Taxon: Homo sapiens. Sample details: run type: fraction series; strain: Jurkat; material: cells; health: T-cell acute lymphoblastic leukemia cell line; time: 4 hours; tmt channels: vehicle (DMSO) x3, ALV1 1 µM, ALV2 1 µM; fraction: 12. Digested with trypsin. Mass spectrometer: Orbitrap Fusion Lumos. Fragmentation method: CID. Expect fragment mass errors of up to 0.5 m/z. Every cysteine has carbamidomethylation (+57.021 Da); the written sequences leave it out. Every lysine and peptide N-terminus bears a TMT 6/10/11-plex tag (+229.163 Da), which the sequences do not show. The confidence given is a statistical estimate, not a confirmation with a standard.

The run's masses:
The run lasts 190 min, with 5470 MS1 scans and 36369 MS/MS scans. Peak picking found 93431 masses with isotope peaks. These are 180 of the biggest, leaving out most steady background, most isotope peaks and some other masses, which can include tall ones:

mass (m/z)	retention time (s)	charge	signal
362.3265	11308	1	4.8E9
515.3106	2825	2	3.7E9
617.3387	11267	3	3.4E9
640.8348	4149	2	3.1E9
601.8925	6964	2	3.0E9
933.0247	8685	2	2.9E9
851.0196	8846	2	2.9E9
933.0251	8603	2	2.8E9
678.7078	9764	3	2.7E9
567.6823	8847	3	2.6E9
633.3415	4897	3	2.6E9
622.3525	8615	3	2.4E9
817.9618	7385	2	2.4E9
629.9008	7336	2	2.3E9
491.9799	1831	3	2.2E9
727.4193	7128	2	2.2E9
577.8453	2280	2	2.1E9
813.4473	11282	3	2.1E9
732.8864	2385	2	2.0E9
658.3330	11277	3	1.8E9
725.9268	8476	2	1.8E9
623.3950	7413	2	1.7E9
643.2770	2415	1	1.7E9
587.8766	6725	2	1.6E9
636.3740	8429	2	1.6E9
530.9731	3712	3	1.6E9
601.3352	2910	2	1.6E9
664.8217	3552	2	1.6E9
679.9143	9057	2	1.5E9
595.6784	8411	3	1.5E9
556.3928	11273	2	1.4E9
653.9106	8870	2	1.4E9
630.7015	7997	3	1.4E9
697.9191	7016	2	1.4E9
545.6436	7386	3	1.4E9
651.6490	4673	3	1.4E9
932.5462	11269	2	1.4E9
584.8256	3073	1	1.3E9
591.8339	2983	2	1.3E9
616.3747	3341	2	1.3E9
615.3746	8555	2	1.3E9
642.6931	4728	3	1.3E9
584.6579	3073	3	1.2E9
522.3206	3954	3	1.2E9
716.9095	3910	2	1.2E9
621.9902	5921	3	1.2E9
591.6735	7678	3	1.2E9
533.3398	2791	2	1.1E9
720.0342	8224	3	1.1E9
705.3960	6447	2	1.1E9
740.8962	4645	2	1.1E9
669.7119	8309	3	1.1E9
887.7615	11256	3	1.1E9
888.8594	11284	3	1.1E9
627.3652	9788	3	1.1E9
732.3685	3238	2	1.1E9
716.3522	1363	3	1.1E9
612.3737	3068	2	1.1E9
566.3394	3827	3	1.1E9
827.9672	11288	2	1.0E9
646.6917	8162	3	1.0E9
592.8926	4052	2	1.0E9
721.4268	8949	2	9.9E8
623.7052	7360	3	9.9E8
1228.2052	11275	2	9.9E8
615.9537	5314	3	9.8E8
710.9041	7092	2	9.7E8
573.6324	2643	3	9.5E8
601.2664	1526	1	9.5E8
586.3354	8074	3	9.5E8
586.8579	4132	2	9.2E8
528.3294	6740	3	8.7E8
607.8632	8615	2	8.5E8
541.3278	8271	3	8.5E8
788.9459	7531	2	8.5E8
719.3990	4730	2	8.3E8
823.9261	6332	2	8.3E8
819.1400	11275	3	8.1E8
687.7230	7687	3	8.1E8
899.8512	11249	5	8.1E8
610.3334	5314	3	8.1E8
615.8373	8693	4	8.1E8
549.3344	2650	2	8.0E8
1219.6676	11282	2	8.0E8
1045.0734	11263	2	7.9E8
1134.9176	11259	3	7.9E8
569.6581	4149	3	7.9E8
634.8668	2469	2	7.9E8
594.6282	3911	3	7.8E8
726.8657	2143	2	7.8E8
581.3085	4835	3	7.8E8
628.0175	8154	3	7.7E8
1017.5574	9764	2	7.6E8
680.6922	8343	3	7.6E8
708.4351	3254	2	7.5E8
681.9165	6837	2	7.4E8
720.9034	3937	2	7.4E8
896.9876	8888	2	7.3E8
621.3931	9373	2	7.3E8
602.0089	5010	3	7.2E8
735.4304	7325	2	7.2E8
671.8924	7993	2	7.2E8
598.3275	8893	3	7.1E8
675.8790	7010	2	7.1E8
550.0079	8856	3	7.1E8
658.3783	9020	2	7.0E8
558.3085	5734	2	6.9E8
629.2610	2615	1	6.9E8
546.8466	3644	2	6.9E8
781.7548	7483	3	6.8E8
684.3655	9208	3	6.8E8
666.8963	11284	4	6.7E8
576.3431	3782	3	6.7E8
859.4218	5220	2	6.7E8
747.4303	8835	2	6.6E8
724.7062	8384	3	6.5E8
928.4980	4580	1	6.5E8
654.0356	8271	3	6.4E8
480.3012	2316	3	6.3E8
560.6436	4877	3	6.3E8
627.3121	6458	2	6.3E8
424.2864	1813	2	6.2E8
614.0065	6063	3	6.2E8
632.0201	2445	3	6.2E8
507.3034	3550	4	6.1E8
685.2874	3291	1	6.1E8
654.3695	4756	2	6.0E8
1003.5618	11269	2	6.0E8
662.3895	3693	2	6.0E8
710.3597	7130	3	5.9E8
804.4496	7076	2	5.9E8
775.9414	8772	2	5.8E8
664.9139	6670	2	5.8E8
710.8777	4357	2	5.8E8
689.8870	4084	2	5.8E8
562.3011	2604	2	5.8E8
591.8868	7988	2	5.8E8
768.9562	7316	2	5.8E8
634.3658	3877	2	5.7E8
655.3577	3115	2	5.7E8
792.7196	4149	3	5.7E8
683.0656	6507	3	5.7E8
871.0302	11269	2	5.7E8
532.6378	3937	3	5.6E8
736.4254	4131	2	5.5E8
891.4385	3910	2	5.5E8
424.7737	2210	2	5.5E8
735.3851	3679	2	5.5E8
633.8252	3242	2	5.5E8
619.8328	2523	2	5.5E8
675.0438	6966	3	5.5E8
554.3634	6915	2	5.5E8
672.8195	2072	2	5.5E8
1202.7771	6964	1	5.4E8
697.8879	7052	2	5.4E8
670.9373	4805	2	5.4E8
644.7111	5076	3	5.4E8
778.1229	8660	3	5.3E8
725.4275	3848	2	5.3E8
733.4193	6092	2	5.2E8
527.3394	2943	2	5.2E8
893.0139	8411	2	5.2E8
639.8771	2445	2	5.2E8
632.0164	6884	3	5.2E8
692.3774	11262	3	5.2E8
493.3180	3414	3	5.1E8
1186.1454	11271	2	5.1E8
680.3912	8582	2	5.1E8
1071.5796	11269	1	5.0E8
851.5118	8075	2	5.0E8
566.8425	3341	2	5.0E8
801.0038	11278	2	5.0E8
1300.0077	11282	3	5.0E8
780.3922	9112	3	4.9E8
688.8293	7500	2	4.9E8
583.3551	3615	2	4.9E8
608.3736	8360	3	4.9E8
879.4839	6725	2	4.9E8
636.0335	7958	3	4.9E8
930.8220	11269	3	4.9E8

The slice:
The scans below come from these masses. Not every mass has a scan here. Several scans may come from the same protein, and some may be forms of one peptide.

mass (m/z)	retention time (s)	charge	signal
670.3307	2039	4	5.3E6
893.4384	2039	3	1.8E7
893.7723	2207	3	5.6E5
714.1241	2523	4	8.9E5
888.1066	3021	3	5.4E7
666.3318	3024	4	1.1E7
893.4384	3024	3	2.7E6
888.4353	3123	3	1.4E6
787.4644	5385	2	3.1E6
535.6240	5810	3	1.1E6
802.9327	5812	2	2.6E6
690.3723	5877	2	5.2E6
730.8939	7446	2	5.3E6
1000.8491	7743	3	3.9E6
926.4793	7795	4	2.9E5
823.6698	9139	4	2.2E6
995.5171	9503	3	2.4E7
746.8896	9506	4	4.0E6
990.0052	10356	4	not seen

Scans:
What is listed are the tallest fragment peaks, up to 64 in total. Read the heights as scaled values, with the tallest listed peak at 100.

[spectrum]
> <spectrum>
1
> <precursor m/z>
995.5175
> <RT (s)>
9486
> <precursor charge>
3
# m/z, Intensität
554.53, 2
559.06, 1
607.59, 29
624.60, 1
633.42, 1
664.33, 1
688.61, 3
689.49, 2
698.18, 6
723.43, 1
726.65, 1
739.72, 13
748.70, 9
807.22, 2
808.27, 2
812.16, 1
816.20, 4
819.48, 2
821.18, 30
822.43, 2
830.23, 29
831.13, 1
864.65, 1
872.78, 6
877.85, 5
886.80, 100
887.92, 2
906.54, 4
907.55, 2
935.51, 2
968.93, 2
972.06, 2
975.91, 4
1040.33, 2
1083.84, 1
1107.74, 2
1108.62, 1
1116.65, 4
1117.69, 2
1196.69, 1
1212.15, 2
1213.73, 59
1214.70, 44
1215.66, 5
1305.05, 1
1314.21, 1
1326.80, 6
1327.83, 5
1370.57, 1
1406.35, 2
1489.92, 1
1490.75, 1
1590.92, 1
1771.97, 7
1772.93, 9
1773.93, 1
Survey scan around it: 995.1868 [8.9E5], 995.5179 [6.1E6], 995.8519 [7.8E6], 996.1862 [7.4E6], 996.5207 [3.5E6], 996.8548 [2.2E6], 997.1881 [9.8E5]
Interpretation: QVHEVGLDGTETYLPPLSMSQNLAR (99%)
Ion assignments: 607.59 y11(2+) | 688.61 y6 | 698.18 b11(2+) | 739.72 b12-H2O(2+) | 748.70 b12(2+) | 821.18 b13-H2O(2+) | 830.23 b13(2+) | 886.80 b14(2+) | 906.54 y8 | 907.55 y8 13C | 1107.74 b8 | 1108.62 b8 13C | 1116.65 y10 | 1117.69 y10 13C | 1213.73 y11 | 1214.70 y11 13C | 1326.80 y12 | 1327.83 y12 13C | 1590.92 y14 | 1771.97 b14

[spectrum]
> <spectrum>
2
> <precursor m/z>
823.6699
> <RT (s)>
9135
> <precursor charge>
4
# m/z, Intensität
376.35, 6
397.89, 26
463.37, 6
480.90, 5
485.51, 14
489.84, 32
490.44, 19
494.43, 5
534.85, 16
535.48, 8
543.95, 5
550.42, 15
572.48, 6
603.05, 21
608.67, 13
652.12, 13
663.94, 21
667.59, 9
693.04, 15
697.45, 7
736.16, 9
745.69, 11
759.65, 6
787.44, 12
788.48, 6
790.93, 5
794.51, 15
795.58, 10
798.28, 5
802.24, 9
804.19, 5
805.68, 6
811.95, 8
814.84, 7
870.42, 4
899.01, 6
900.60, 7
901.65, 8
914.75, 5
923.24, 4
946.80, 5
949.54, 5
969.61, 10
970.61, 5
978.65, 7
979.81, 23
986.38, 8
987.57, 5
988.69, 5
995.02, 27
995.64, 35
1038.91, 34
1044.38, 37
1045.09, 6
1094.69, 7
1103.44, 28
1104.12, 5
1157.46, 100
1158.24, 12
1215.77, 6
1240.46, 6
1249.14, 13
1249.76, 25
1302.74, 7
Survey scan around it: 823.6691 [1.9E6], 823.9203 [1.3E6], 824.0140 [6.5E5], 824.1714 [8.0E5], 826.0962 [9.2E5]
Interpretation: GEELELSVESPCELREPEPSPFSSK with an M+1 precursor (99%)
Ion assignments: 376.35 y1 | 397.89 y5(2+) | 463.37 y2 | 489.84 y7(2+) | 550.42 y3 | 603.05 y9(2+) | 652.12 b10(2+) | 663.94 y15(3+) | 667.59 y10(2+) | 693.04 y16(3+) | 697.45 y4 | 745.69 y11(2+) | 787.44 b5 | 788.48 b5 13C | 794.51 y5 | 802.24 y12(2+) | 900.60 b6 | 901.65 b14(2+) | 946.80 y14(2+) | 969.61 b7-H2O | 970.61 b7-H2O 13C | 978.65 y7 | 979.81 b15(2+) | 995.02 y15(2+) | 1038.91 y16(2+) | 1044.38 b16(2+) | 1103.44 y17(2+) | 1157.46 b18(2+) | 1215.77 b9 | 1249.14 b20(2+) | 1302.74 b10

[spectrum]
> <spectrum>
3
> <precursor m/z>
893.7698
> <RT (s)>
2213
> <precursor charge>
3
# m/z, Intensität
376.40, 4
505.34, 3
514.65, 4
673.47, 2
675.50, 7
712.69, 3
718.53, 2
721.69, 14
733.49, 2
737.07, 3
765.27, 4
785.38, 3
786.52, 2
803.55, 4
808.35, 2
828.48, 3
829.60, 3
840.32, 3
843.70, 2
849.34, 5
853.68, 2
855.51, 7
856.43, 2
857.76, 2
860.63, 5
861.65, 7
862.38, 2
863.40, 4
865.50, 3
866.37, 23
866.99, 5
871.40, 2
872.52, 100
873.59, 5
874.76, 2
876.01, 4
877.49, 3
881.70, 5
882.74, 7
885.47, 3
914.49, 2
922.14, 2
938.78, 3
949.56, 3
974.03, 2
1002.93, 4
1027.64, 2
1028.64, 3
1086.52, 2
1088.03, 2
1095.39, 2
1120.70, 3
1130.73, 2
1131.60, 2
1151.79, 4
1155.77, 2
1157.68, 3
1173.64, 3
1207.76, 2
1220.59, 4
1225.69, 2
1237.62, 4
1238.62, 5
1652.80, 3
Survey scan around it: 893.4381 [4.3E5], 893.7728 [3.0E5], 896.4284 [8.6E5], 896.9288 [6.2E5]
Interpretation: M[Oxidation]LENTDN[Deamidated]SSPSTEHSQGLEK (75%) or M[Oxidation]LENTDNSSPSTEHSQ[Deamidated]GLEK (5%) or another sequence or form (20%)
Too few site-determining ions to place the modification firmly.
Ion assignments (top candidate): 376.40 y1 | 505.34 y2 | 675.50 y4 | 721.69 y11(2+) | 733.49 b4 | 803.55 y5 | 866.37 y14(2+) | 872.52 y6-H2O | 949.56 b6 | 974.03 y16(2+) | 1002.93 b16(2+) | 1027.64 y7 | 1220.59 b9-H2O | 1238.62 b9 | 1652.80 b13

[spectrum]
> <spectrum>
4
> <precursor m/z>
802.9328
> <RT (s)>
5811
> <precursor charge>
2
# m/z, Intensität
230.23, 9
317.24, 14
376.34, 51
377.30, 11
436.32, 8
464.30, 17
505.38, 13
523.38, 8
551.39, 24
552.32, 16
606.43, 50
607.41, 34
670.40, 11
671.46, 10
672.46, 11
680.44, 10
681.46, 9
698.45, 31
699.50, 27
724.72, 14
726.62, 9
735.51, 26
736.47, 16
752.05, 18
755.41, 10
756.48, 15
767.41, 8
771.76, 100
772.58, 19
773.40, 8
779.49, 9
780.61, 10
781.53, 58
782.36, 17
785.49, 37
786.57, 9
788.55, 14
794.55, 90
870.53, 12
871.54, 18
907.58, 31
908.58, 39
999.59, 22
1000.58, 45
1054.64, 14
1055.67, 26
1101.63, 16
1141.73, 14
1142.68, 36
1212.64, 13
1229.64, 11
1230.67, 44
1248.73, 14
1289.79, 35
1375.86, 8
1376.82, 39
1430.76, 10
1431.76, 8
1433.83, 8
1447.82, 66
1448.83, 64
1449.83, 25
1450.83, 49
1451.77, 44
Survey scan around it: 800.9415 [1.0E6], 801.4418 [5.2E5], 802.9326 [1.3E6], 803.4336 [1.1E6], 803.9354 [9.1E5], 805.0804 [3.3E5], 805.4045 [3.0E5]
Interpretation: SFSFTAETEK (99%)
Ion assignments: 317.24 b1 | 376.34 y1 | 377.30 y1 13C | 436.32 a2 | 464.30 b2 | 505.38 y2 | 523.38 a3 | 551.39 b3 | 606.43 y3 | 670.40 a4 | 680.44 b4-H2O | 698.45 b4 | 735.51 y4 | 736.47 y4 13C | 781.53 b5-H2O | 782.36 b5-H2O 13C | 788.55 y5-H2O | 870.53 b6 | 907.58 y6 | 999.59 b7 | 1054.64 y7 | 1141.73 y8 | 1229.64 b9

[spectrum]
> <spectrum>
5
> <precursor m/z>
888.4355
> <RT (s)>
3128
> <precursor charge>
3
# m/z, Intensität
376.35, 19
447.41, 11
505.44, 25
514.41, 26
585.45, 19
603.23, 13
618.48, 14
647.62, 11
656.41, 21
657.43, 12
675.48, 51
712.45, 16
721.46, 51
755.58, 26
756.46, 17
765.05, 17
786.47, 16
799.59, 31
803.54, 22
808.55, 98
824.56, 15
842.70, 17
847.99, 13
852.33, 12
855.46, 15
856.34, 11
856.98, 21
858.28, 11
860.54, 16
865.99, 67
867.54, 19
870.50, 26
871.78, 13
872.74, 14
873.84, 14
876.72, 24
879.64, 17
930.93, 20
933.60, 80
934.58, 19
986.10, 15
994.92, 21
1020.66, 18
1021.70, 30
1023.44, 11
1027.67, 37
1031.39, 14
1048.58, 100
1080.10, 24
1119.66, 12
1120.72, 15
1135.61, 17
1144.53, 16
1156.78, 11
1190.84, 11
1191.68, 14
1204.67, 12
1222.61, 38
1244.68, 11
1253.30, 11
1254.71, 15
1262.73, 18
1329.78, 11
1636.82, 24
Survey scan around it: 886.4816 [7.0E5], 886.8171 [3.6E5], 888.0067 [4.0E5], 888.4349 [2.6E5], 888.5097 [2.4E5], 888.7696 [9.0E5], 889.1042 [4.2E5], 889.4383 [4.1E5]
Interpretation: MLENTDN[Deamidated]SSPSTEHSQGLEK (98%)
Ion assignments: 376.35 y1 | 505.44 y2 | 514.41 y7(2+) | 585.45 b3-H2O | 618.48 y3 | 675.48 y4 | 712.45 y11-H2O(2+) | 721.46 y11(2+) | 765.05 y12(2+) | 799.59 y13-H2O(2+) | 803.54 y5 | 808.55 y13(2+) | 856.98 y14-H2O(2+) | 865.99 y14(2+) | 930.93 b15(2+) | 933.60 b6 | 934.58 b6 13C | 986.10 b16-H2O(2+) | 994.92 b16(2+) | 1023.44 b17(2+) | 1027.67 y7 | 1031.39 y17(2+) | 1048.58 b7 | 1080.10 b18(2+) | 1135.61 b8 | 1144.53 b19(2+) | 1156.78 y8 | 1204.67 b9-H2O | 1222.61 b9 | 1636.82 b13

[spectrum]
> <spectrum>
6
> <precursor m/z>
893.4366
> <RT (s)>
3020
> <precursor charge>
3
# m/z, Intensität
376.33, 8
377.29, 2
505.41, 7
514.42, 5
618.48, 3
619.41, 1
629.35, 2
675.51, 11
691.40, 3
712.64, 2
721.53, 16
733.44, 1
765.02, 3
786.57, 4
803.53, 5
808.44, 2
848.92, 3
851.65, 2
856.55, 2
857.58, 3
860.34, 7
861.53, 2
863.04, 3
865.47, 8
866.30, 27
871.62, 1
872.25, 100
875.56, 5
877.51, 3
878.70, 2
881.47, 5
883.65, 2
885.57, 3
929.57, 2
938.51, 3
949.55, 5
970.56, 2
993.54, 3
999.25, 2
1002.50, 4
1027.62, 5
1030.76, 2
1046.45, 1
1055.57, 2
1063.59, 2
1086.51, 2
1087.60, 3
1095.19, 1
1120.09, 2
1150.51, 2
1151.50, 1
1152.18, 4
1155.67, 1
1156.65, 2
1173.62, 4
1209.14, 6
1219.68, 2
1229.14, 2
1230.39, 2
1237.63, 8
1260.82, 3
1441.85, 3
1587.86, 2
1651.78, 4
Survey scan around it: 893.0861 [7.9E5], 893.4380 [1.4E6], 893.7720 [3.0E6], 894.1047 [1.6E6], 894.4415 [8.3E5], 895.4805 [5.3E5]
Compared with scan 5, this peptide measures about 15.00 Da heavier. Shared peaks include scan 5's y4, y5, y7, y7(2+), y8, y11(2+), y12(2+) and y13(2+). Shifted by that mass, divided by the ion's charge: that scan's b7 to 1063.59, b8 to 1150.51, b9 to 1237.63, b13 to 1651.78, b15(2+) to 938.51.
Interpretation: M[Oxidation]LENTDNSSPSTEHSQGLEK (99%)
Ion assignments: 376.33 y1 | 505.41 y2 | 514.42 y7(2+) | 618.48 y3 | 675.51 y4 | 721.53 y11(2+) | 733.44 b4 | 765.02 y12(2+) | 786.57 y5-NH3 | 803.53 y5 | 808.44 y13(2+) | 856.55 y14-H2O(2+) | 865.47 y14(2+) | 938.51 b15(2+) | 949.55 b6 | 993.54 b16-H2O(2+) | 1002.50 b16(2+) | 1027.62 y7 | 1030.76 y17(2+) | 1063.59 b7 | 1087.60 b18(2+) | 1150.51 b8 | 1151.50 b8 13C | 1156.65 y8 | 1219.68 b9-H2O | 1237.63 b9 | 1441.85 y11 | 1651.78 b13

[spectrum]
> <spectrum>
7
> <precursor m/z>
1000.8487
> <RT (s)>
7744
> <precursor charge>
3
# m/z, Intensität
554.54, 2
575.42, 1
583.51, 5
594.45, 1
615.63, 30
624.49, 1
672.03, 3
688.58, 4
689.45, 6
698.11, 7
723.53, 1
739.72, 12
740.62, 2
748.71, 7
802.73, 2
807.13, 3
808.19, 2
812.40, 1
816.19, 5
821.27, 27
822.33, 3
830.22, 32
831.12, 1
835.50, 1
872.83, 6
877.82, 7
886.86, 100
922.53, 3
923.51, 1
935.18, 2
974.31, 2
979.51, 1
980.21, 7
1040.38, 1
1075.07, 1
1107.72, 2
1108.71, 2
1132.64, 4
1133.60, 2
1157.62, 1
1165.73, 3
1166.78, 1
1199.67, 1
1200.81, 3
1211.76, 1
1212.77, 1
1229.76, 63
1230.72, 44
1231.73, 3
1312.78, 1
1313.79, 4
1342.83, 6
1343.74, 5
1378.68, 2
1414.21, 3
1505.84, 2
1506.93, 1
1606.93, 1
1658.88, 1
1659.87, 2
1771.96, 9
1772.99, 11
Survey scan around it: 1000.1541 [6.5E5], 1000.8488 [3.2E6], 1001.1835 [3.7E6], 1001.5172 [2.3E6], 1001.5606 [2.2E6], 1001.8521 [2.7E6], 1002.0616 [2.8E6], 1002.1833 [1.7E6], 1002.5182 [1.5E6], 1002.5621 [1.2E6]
Compared with scan 1, this peptide measures about 15.99 Da heavier. The peaks in common include that scan's b8, b11(2+), b12(2+), b13(2+), b14, b14(2+) and y6. Moved by the same mass, divided by the ion's charge: scan 1's y8 to 922.53, y10 to 1132.64, y11 to 1229.76, y11(2+) to 615.63, y12 to 1342.83.
Interpretation: QVHEVGLDGTETYLPPLSM[Oxidation]SQNLAR (99%)
Ion assignments: 554.54 b8(2+) | 594.45 b3 | 615.63 y11(2+) | 672.03 y12(2+) | 688.58 y6 | 698.11 b11(2+) | 739.72 b12-H2O(2+) | 748.71 b12(2+) | 821.27 b13-H2O(2+) | 830.22 b13(2+) | 835.50 y7 | 886.86 b14(2+) | 922.53 y8 | 923.51 y8 13C | 935.18 b15(2+) | 1107.72 b8 | 1108.71 b8 13C | 1132.64 y10 | 1133.60 y10 13C | 1200.81 b20(2+) | 1229.76 y11 | 1230.72 y11 13C | 1342.83 y12 | 1343.74 y12 13C | 1505.84 y13 | 1506.93 y13 13C | 1606.93 y14 | 1658.88 b13 | 1771.96 b14 | 1772.99 b14 13C

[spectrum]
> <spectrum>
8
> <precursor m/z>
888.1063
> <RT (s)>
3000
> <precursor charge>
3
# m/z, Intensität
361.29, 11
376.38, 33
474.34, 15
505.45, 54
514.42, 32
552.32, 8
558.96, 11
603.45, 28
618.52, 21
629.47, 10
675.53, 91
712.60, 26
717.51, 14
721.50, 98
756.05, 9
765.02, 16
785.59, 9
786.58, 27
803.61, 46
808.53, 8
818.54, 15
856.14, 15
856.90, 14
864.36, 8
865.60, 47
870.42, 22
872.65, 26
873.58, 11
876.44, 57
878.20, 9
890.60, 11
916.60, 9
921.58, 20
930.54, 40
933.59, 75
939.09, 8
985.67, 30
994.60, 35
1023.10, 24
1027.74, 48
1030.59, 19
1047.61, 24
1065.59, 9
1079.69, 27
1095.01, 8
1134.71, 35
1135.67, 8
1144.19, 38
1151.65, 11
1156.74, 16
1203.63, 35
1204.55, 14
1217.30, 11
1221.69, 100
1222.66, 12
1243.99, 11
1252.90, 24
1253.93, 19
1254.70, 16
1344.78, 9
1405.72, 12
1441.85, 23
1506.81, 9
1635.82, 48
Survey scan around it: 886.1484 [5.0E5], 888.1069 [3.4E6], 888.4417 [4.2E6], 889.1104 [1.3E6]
Against scan 5, the neutral mass is about 0.99 Da lighter. Recurring here: scan 5's y5, y7, y7(2+), y8, y11(2+), y12(2+), y13(2+) and y14(2+).
Interpretation: MLENTDNSSPSTEHSQGLEK (99%)
Ion assignments: 361.29 b1 | 376.38 y1 | 474.34 b2 | 505.45 y2 | 514.42 y7(2+) | 603.45 b3 | 618.52 y3 | 629.47 y9(2+) | 675.53 y4 | 712.60 y11-H2O(2+) | 717.51 b4 | 721.50 y11(2+) | 756.05 y12-H2O(2+) | 765.02 y12(2+) | 785.59 y5-H2O | 786.58 y5-NH3 | 803.61 y5 | 808.53 y13(2+) | 818.54 b5 | 865.60 y14(2+) | 872.65 y6-H2O | 878.20 b14-H2O(2+) | 890.60 y6 | 916.60 b6-NH3 | 921.58 b15-H2O(2+) | 930.54 b15(2+) | 933.59 b6 | 985.67 b16-H2O(2+) | 994.60 b16(2+) | 1023.10 b17(2+) | 1027.74 y7 | 1030.59 y17(2+) or b7-NH3 | 1047.61 b7 | 1079.69 b18(2+) | 1095.01 y18(2+) | 1134.71 b8 | 1135.67 b8 13C | 1144.19 b19(2+) | 1151.65 y19(2+) | 1156.74 y8 | 1203.63 b9-H2O | 1204.55 b9-H2O 13C | 1221.69 b9 | 1222.66 b9 13C | 1344.78 y10 | 1405.72 b11 | 1441.85 y11 | 1506.81 b12 | 1635.82 b13

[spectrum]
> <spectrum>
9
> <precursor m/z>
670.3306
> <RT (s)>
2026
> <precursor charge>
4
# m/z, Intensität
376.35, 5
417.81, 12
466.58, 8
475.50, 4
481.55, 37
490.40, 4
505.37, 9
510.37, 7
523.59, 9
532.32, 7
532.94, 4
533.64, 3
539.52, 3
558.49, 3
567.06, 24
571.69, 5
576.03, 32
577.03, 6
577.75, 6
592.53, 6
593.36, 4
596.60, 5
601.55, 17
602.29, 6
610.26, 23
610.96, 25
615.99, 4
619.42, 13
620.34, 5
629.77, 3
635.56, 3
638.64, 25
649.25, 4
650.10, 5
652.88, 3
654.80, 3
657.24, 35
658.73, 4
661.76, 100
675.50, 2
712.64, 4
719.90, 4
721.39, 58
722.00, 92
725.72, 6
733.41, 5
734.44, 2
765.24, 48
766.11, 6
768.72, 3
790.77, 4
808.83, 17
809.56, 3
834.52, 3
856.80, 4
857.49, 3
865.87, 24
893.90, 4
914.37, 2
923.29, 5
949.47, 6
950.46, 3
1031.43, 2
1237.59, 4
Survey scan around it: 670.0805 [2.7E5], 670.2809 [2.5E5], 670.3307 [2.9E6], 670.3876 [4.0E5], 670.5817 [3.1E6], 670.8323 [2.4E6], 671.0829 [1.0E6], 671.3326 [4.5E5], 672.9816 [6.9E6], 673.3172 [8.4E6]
Same neutral mass as scan 6, in a different charge state, but 17 min earlier. Recurring here: scan 6's b9, y1, y2, y4, y11(2+), y12(2+), y13(2+) and y14(2+).
Interpretation: M[Oxidation]LENTDNSSPSTEHSQGLEK (99%)
Ion assignments: 376.35 y1 | 417.81 b5(2+) | 481.55 y11(3+) | 490.40 b2 | 505.37 y2 | 576.03 b8(2+) | 601.55 y3-NH3 or b3-H2O | 619.42 b3 | 620.34 b3 13C | 675.50 y4 | 721.39 y11(2+) | 733.41 b4 | 734.44 b4 13C | 765.24 y12(2+) | 808.83 y13(2+) | 834.52 b5 | 865.87 y14(2+) | 949.47 b6 | 950.46 b6 13C | 1237.59 b9

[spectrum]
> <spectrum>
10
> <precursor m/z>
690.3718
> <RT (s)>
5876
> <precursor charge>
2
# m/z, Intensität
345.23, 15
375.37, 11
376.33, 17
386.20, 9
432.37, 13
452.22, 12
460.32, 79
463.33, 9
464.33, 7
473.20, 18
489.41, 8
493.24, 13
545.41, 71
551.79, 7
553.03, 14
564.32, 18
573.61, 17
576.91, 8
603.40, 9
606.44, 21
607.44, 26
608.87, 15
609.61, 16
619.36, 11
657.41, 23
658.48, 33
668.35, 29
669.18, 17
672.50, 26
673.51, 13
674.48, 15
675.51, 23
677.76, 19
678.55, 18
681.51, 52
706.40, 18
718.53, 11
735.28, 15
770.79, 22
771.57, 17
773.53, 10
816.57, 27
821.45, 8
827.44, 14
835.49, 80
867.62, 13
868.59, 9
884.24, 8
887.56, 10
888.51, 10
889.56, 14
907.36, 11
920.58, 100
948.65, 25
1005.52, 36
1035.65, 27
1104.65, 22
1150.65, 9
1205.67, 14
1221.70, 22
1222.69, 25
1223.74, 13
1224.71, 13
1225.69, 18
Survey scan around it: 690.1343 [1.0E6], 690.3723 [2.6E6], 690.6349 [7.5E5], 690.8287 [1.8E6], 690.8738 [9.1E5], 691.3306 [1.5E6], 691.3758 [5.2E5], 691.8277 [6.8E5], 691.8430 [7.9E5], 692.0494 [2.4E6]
Interpretation: DDFVELGVTR (99%)
Ion assignments: 345.23 b1 | 375.37 y3 | 432.37 y4 | 460.32 b2 | 545.41 y5 | 607.44 b3 | 657.41 y6-NH3 | 674.48 y6 | 681.51 p-H2O(2+) | 706.40 b4 | 773.53 y7 | 835.49 b5 | 920.58 y8 | 948.65 b6 | 1005.52 b7 | 1035.65 y9 | 1104.65 b8 | 1205.67 b9

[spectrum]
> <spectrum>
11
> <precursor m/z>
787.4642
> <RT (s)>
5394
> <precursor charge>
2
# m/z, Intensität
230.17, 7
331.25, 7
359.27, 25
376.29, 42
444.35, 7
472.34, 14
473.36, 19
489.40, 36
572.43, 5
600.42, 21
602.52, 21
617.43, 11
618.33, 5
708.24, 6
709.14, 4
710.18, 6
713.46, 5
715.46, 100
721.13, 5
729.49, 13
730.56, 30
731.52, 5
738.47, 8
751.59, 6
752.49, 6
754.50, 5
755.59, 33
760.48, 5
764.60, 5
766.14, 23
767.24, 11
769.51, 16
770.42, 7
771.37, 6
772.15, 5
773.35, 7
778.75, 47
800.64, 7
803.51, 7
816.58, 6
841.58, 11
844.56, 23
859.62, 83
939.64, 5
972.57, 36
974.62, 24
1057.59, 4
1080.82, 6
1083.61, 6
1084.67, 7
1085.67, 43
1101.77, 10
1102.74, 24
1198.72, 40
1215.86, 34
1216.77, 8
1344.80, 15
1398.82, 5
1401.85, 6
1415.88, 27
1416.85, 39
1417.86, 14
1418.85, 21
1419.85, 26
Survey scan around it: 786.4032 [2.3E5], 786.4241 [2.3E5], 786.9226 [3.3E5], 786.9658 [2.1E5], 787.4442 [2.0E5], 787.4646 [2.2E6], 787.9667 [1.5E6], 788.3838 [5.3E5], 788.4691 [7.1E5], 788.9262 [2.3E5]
Interpretation: ELQDEQILK (99%)
Ion assignments: 331.25 a1 | 359.27 b1 | 376.29 y1 | 444.35 a2 | 472.34 b2 | 489.40 y2 | 572.43 a3 | 600.42 b3 | 602.52 y3 | 713.46 y4-NH3 | 715.46 b4 | 730.56 y4 | 731.52 y4 13C | 778.75 p-H2O(2+) | 816.58 a5 | 841.58 y5-H2O | 844.56 b5 | 859.62 y5 | 972.57 b6 | 974.62 y6 | 1057.59 a7 | 1084.67 y7-H2O | 1085.67 b7 | 1102.74 y7 | 1198.72 b8 | 1215.86 y8 | 1216.77 y8 13C

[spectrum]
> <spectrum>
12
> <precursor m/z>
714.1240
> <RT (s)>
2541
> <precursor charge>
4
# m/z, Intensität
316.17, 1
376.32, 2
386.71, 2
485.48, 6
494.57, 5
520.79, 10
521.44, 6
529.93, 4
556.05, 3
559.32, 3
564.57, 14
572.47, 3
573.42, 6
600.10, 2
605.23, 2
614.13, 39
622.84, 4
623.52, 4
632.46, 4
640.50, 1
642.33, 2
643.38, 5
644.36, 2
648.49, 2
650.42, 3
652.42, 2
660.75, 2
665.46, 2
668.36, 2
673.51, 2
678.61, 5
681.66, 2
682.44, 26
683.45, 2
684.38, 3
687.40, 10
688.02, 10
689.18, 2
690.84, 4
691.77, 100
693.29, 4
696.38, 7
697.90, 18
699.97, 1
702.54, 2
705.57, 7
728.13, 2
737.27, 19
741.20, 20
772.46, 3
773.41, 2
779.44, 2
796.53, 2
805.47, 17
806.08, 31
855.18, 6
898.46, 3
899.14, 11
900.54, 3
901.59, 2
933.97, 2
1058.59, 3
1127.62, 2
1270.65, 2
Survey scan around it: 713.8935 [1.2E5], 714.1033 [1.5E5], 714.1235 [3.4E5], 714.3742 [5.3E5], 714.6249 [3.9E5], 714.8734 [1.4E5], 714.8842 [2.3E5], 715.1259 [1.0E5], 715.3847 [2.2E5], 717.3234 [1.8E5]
Interpretation: AEAAAEQSASVEVPSSNVQQHQK (99%)
Ion assignments: 556.05 y7(2+) | 564.57 y13-H2O(3+) or b10-H2O(2+) | 572.47 b4 | 614.13 b11-H2O(2+) | 622.84 b11(2+) | 643.38 b5 | 644.36 b5 13C | 687.40 b12(2+) | 691.77 y10(2+) | 737.27 b13(2+) | 741.20 y11(2+) | 772.46 b6 | 805.47 y12(2+) | 855.18 y13(2+) | 898.46 y14(2+) | 900.54 b7 | 901.59 b7 13C | 1058.59 b9 | 1127.62 b10-H2O

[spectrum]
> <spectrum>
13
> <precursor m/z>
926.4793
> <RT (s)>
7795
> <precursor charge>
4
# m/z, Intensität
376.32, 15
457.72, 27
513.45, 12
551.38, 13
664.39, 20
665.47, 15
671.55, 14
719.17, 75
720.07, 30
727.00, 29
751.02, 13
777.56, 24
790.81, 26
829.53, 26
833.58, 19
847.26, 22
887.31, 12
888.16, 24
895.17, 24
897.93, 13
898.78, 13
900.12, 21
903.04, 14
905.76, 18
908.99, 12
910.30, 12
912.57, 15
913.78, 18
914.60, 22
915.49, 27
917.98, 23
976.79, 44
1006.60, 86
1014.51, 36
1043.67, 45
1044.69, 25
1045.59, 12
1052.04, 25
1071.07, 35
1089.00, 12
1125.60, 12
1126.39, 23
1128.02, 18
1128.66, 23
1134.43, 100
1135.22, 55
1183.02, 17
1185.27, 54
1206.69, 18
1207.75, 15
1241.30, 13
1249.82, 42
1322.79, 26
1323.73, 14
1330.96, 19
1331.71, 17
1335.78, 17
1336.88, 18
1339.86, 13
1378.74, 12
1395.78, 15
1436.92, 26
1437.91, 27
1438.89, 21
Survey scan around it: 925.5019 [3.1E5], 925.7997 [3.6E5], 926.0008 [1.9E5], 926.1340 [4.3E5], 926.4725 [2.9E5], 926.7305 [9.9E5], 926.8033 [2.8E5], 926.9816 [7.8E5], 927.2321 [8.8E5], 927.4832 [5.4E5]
Interpretation: INENETLYENNECGKPPQSIHLIQFTR (99%)
Ion assignments: 551.38 y4 | 664.39 y5 | 719.17 y12(2+) | 777.56 y6 | 829.53 b5 | 897.93 y13(2+) | 912.57 b6-H2O | 914.60 y7 | 1043.67 b7 | 1044.69 b7 13C | 1071.07 y16(2+) | 1128.02 y17(2+) | 1134.43 b15(2+) | 1183.02 b16(2+) | 1206.69 b8 | 1207.75 b8 13C | 1322.79 y11-NH3 | 1323.73 y11-NH3 13C | 1330.96 y20(2+) | 1335.78 b9 | 1339.86 y11 | 1436.92 y12 | 1437.91 y22(2+)

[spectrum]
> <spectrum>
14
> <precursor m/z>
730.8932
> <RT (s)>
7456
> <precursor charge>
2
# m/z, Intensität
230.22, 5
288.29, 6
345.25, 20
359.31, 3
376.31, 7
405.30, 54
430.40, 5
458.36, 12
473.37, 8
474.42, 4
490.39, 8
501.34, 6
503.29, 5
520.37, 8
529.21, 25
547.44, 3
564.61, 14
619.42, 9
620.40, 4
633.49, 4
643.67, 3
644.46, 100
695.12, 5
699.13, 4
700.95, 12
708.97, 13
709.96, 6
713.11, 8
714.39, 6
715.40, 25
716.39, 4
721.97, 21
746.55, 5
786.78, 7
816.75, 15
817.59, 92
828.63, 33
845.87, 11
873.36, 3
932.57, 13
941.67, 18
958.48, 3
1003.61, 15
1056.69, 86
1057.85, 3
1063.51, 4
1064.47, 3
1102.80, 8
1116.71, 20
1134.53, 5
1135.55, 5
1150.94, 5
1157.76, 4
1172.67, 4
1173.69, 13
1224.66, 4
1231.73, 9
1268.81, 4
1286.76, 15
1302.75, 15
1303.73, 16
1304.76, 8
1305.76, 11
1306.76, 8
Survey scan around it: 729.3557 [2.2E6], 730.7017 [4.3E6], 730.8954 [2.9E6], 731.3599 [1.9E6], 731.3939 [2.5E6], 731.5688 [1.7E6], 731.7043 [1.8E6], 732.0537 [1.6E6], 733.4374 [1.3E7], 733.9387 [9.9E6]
Interpretation: DLADALLDTER (99%)
Ion assignments: 345.25 b1 | 405.30 y3 | 430.40 a2 | 458.36 b2 | 501.34 a3 | 503.29 y4-NH3 | 520.37 y4 | 633.49 y5 | 644.46 b4 | 715.40 b5 | 716.39 b5 13C | 721.97 p-H2O(2+) | 746.55 y6 | 817.59 y7 | 828.63 b6 | 932.57 y8 | 941.67 b7 | 1003.61 y9 | 1056.69 b8 | 1057.85 b8 13C | 1116.71 y10 | 1157.76 b9 | 1268.81 b10-H2O | 1286.76 b10

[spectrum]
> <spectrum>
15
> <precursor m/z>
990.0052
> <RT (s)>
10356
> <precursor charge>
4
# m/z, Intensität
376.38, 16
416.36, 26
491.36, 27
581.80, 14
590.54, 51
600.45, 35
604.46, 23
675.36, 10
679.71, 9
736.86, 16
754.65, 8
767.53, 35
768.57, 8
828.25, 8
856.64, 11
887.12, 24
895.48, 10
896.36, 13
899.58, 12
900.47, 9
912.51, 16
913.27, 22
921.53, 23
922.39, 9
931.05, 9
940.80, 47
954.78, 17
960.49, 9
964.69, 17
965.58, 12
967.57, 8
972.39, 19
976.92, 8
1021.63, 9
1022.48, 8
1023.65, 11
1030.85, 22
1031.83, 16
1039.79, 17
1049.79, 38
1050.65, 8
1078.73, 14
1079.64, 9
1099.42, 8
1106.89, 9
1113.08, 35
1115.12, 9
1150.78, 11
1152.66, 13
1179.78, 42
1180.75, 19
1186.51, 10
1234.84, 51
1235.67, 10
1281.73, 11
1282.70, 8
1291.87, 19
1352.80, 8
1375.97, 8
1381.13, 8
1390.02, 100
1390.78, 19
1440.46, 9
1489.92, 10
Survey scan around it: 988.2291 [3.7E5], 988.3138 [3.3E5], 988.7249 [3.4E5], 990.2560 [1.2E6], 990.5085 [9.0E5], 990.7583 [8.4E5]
Interpretation: SVPSPGPLNTPVNPSSVMSPAGSSQAEEQQYLDK (99%)
Ion assignments: 376.38 y1 | 416.36 b2 | 491.36 y2 | 590.54 b10(2+) | 600.45 b4 | 604.46 y3 | 754.65 b6 | 767.53 y4 | 768.57 y4 13C | 856.64 y13(2+) | 895.48 y5 | 940.80 y15(2+) | 964.69 b8 | 965.58 b8 13C | 1023.65 y6 | 1030.85 b19-H2O(2+) | 1039.79 b19(2+) | 1049.79 y17(2+) | 1078.73 b9 | 1079.64 b9 13C | 1099.42 y18(2+) | 1152.66 y7 | 1179.78 b10 | 1180.75 b10 13C | 1234.84 y21(2+) | 1281.73 y8 | 1282.70 y8 13C | 1291.87 y22(2+) | 1352.80 y9 | 1375.97 b12 | 1390.02 y24(2+) | 1440.46 y25(2+) | 1489.92 b13

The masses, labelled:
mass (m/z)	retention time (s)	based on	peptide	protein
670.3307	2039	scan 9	M[Oxidation]LENTDNSSPSTEHSQGLEK	ZC3HAV1L
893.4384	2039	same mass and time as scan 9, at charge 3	M[Oxidation]LENTDNSSPSTEHSQGLEK	ZC3HAV1L
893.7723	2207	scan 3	M[Oxidation]LENTDN[Deamidated]SSPSTEHSQGLEK (uncertain)	ZC3HAV1L, if the peptide is right
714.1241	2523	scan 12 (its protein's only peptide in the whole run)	AEAAAEQSASVEVPSSNVQQHQK	ZNF773 (rests on one peptide)
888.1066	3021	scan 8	MLENTDNSSPSTEHSQGLEK	ZC3HAV1L
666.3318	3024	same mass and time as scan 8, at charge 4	MLENTDNSSPSTEHSQGLEK	ZC3HAV1L
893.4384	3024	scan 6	M[Oxidation]LENTDNSSPSTEHSQGLEK	ZC3HAV1L
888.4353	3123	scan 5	MLENTDN[Deamidated]SSPSTEHSQGLEK	ZC3HAV1L
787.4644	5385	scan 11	ELQDEQILK	ARAP2
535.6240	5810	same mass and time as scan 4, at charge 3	SFSFTAETEK	ARAP2
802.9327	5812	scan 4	SFSFTAETEK	ARAP2
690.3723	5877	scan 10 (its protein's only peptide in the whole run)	DDFVELGVTR	SHANK3 (rests on one peptide)
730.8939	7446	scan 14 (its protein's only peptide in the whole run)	DLADALLDTER	ATG2A (rests on one peptide)
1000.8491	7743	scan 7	QVHEVGLDGTETYLPPLSM[Oxidation]SQNLAR	MED17
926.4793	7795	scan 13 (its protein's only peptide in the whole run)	INENETLYENNECGKPPQSIHLIQFTR	ZNF180 (rests on one peptide)
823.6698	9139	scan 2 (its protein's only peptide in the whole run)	GEELELSVESPCELREPEPSPFSSK with an M+1 precursor	ATG2A (rests on one peptide)
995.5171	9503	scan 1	QVHEVGLDGTETYLPPLSMSQNLAR	MED17
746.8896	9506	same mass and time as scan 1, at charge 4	QVHEVGLDGTETYLPPLSMSQNLAR	MED17
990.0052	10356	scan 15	SVPSPGPLNTPVNPSSVMSPAGSSQAEEQQYLDK	MED15

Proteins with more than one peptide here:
- Scans 2 and 14: 2 peptides of Autophagy-related protein 2 homolog A (ATG2A, Q2TAZ0). These scans cover residues 756-780 and 1282-1292 of its 1938 residues.
- Scans 4 and 11: 2 peptides of Arf-GAP with Rho-GAP domain, ANK repeat and PH domain-containing protein 2 (ARAP2, Q8WZ64). These scans cover residues 656-665 and 1696-1704 of its 1704 residues.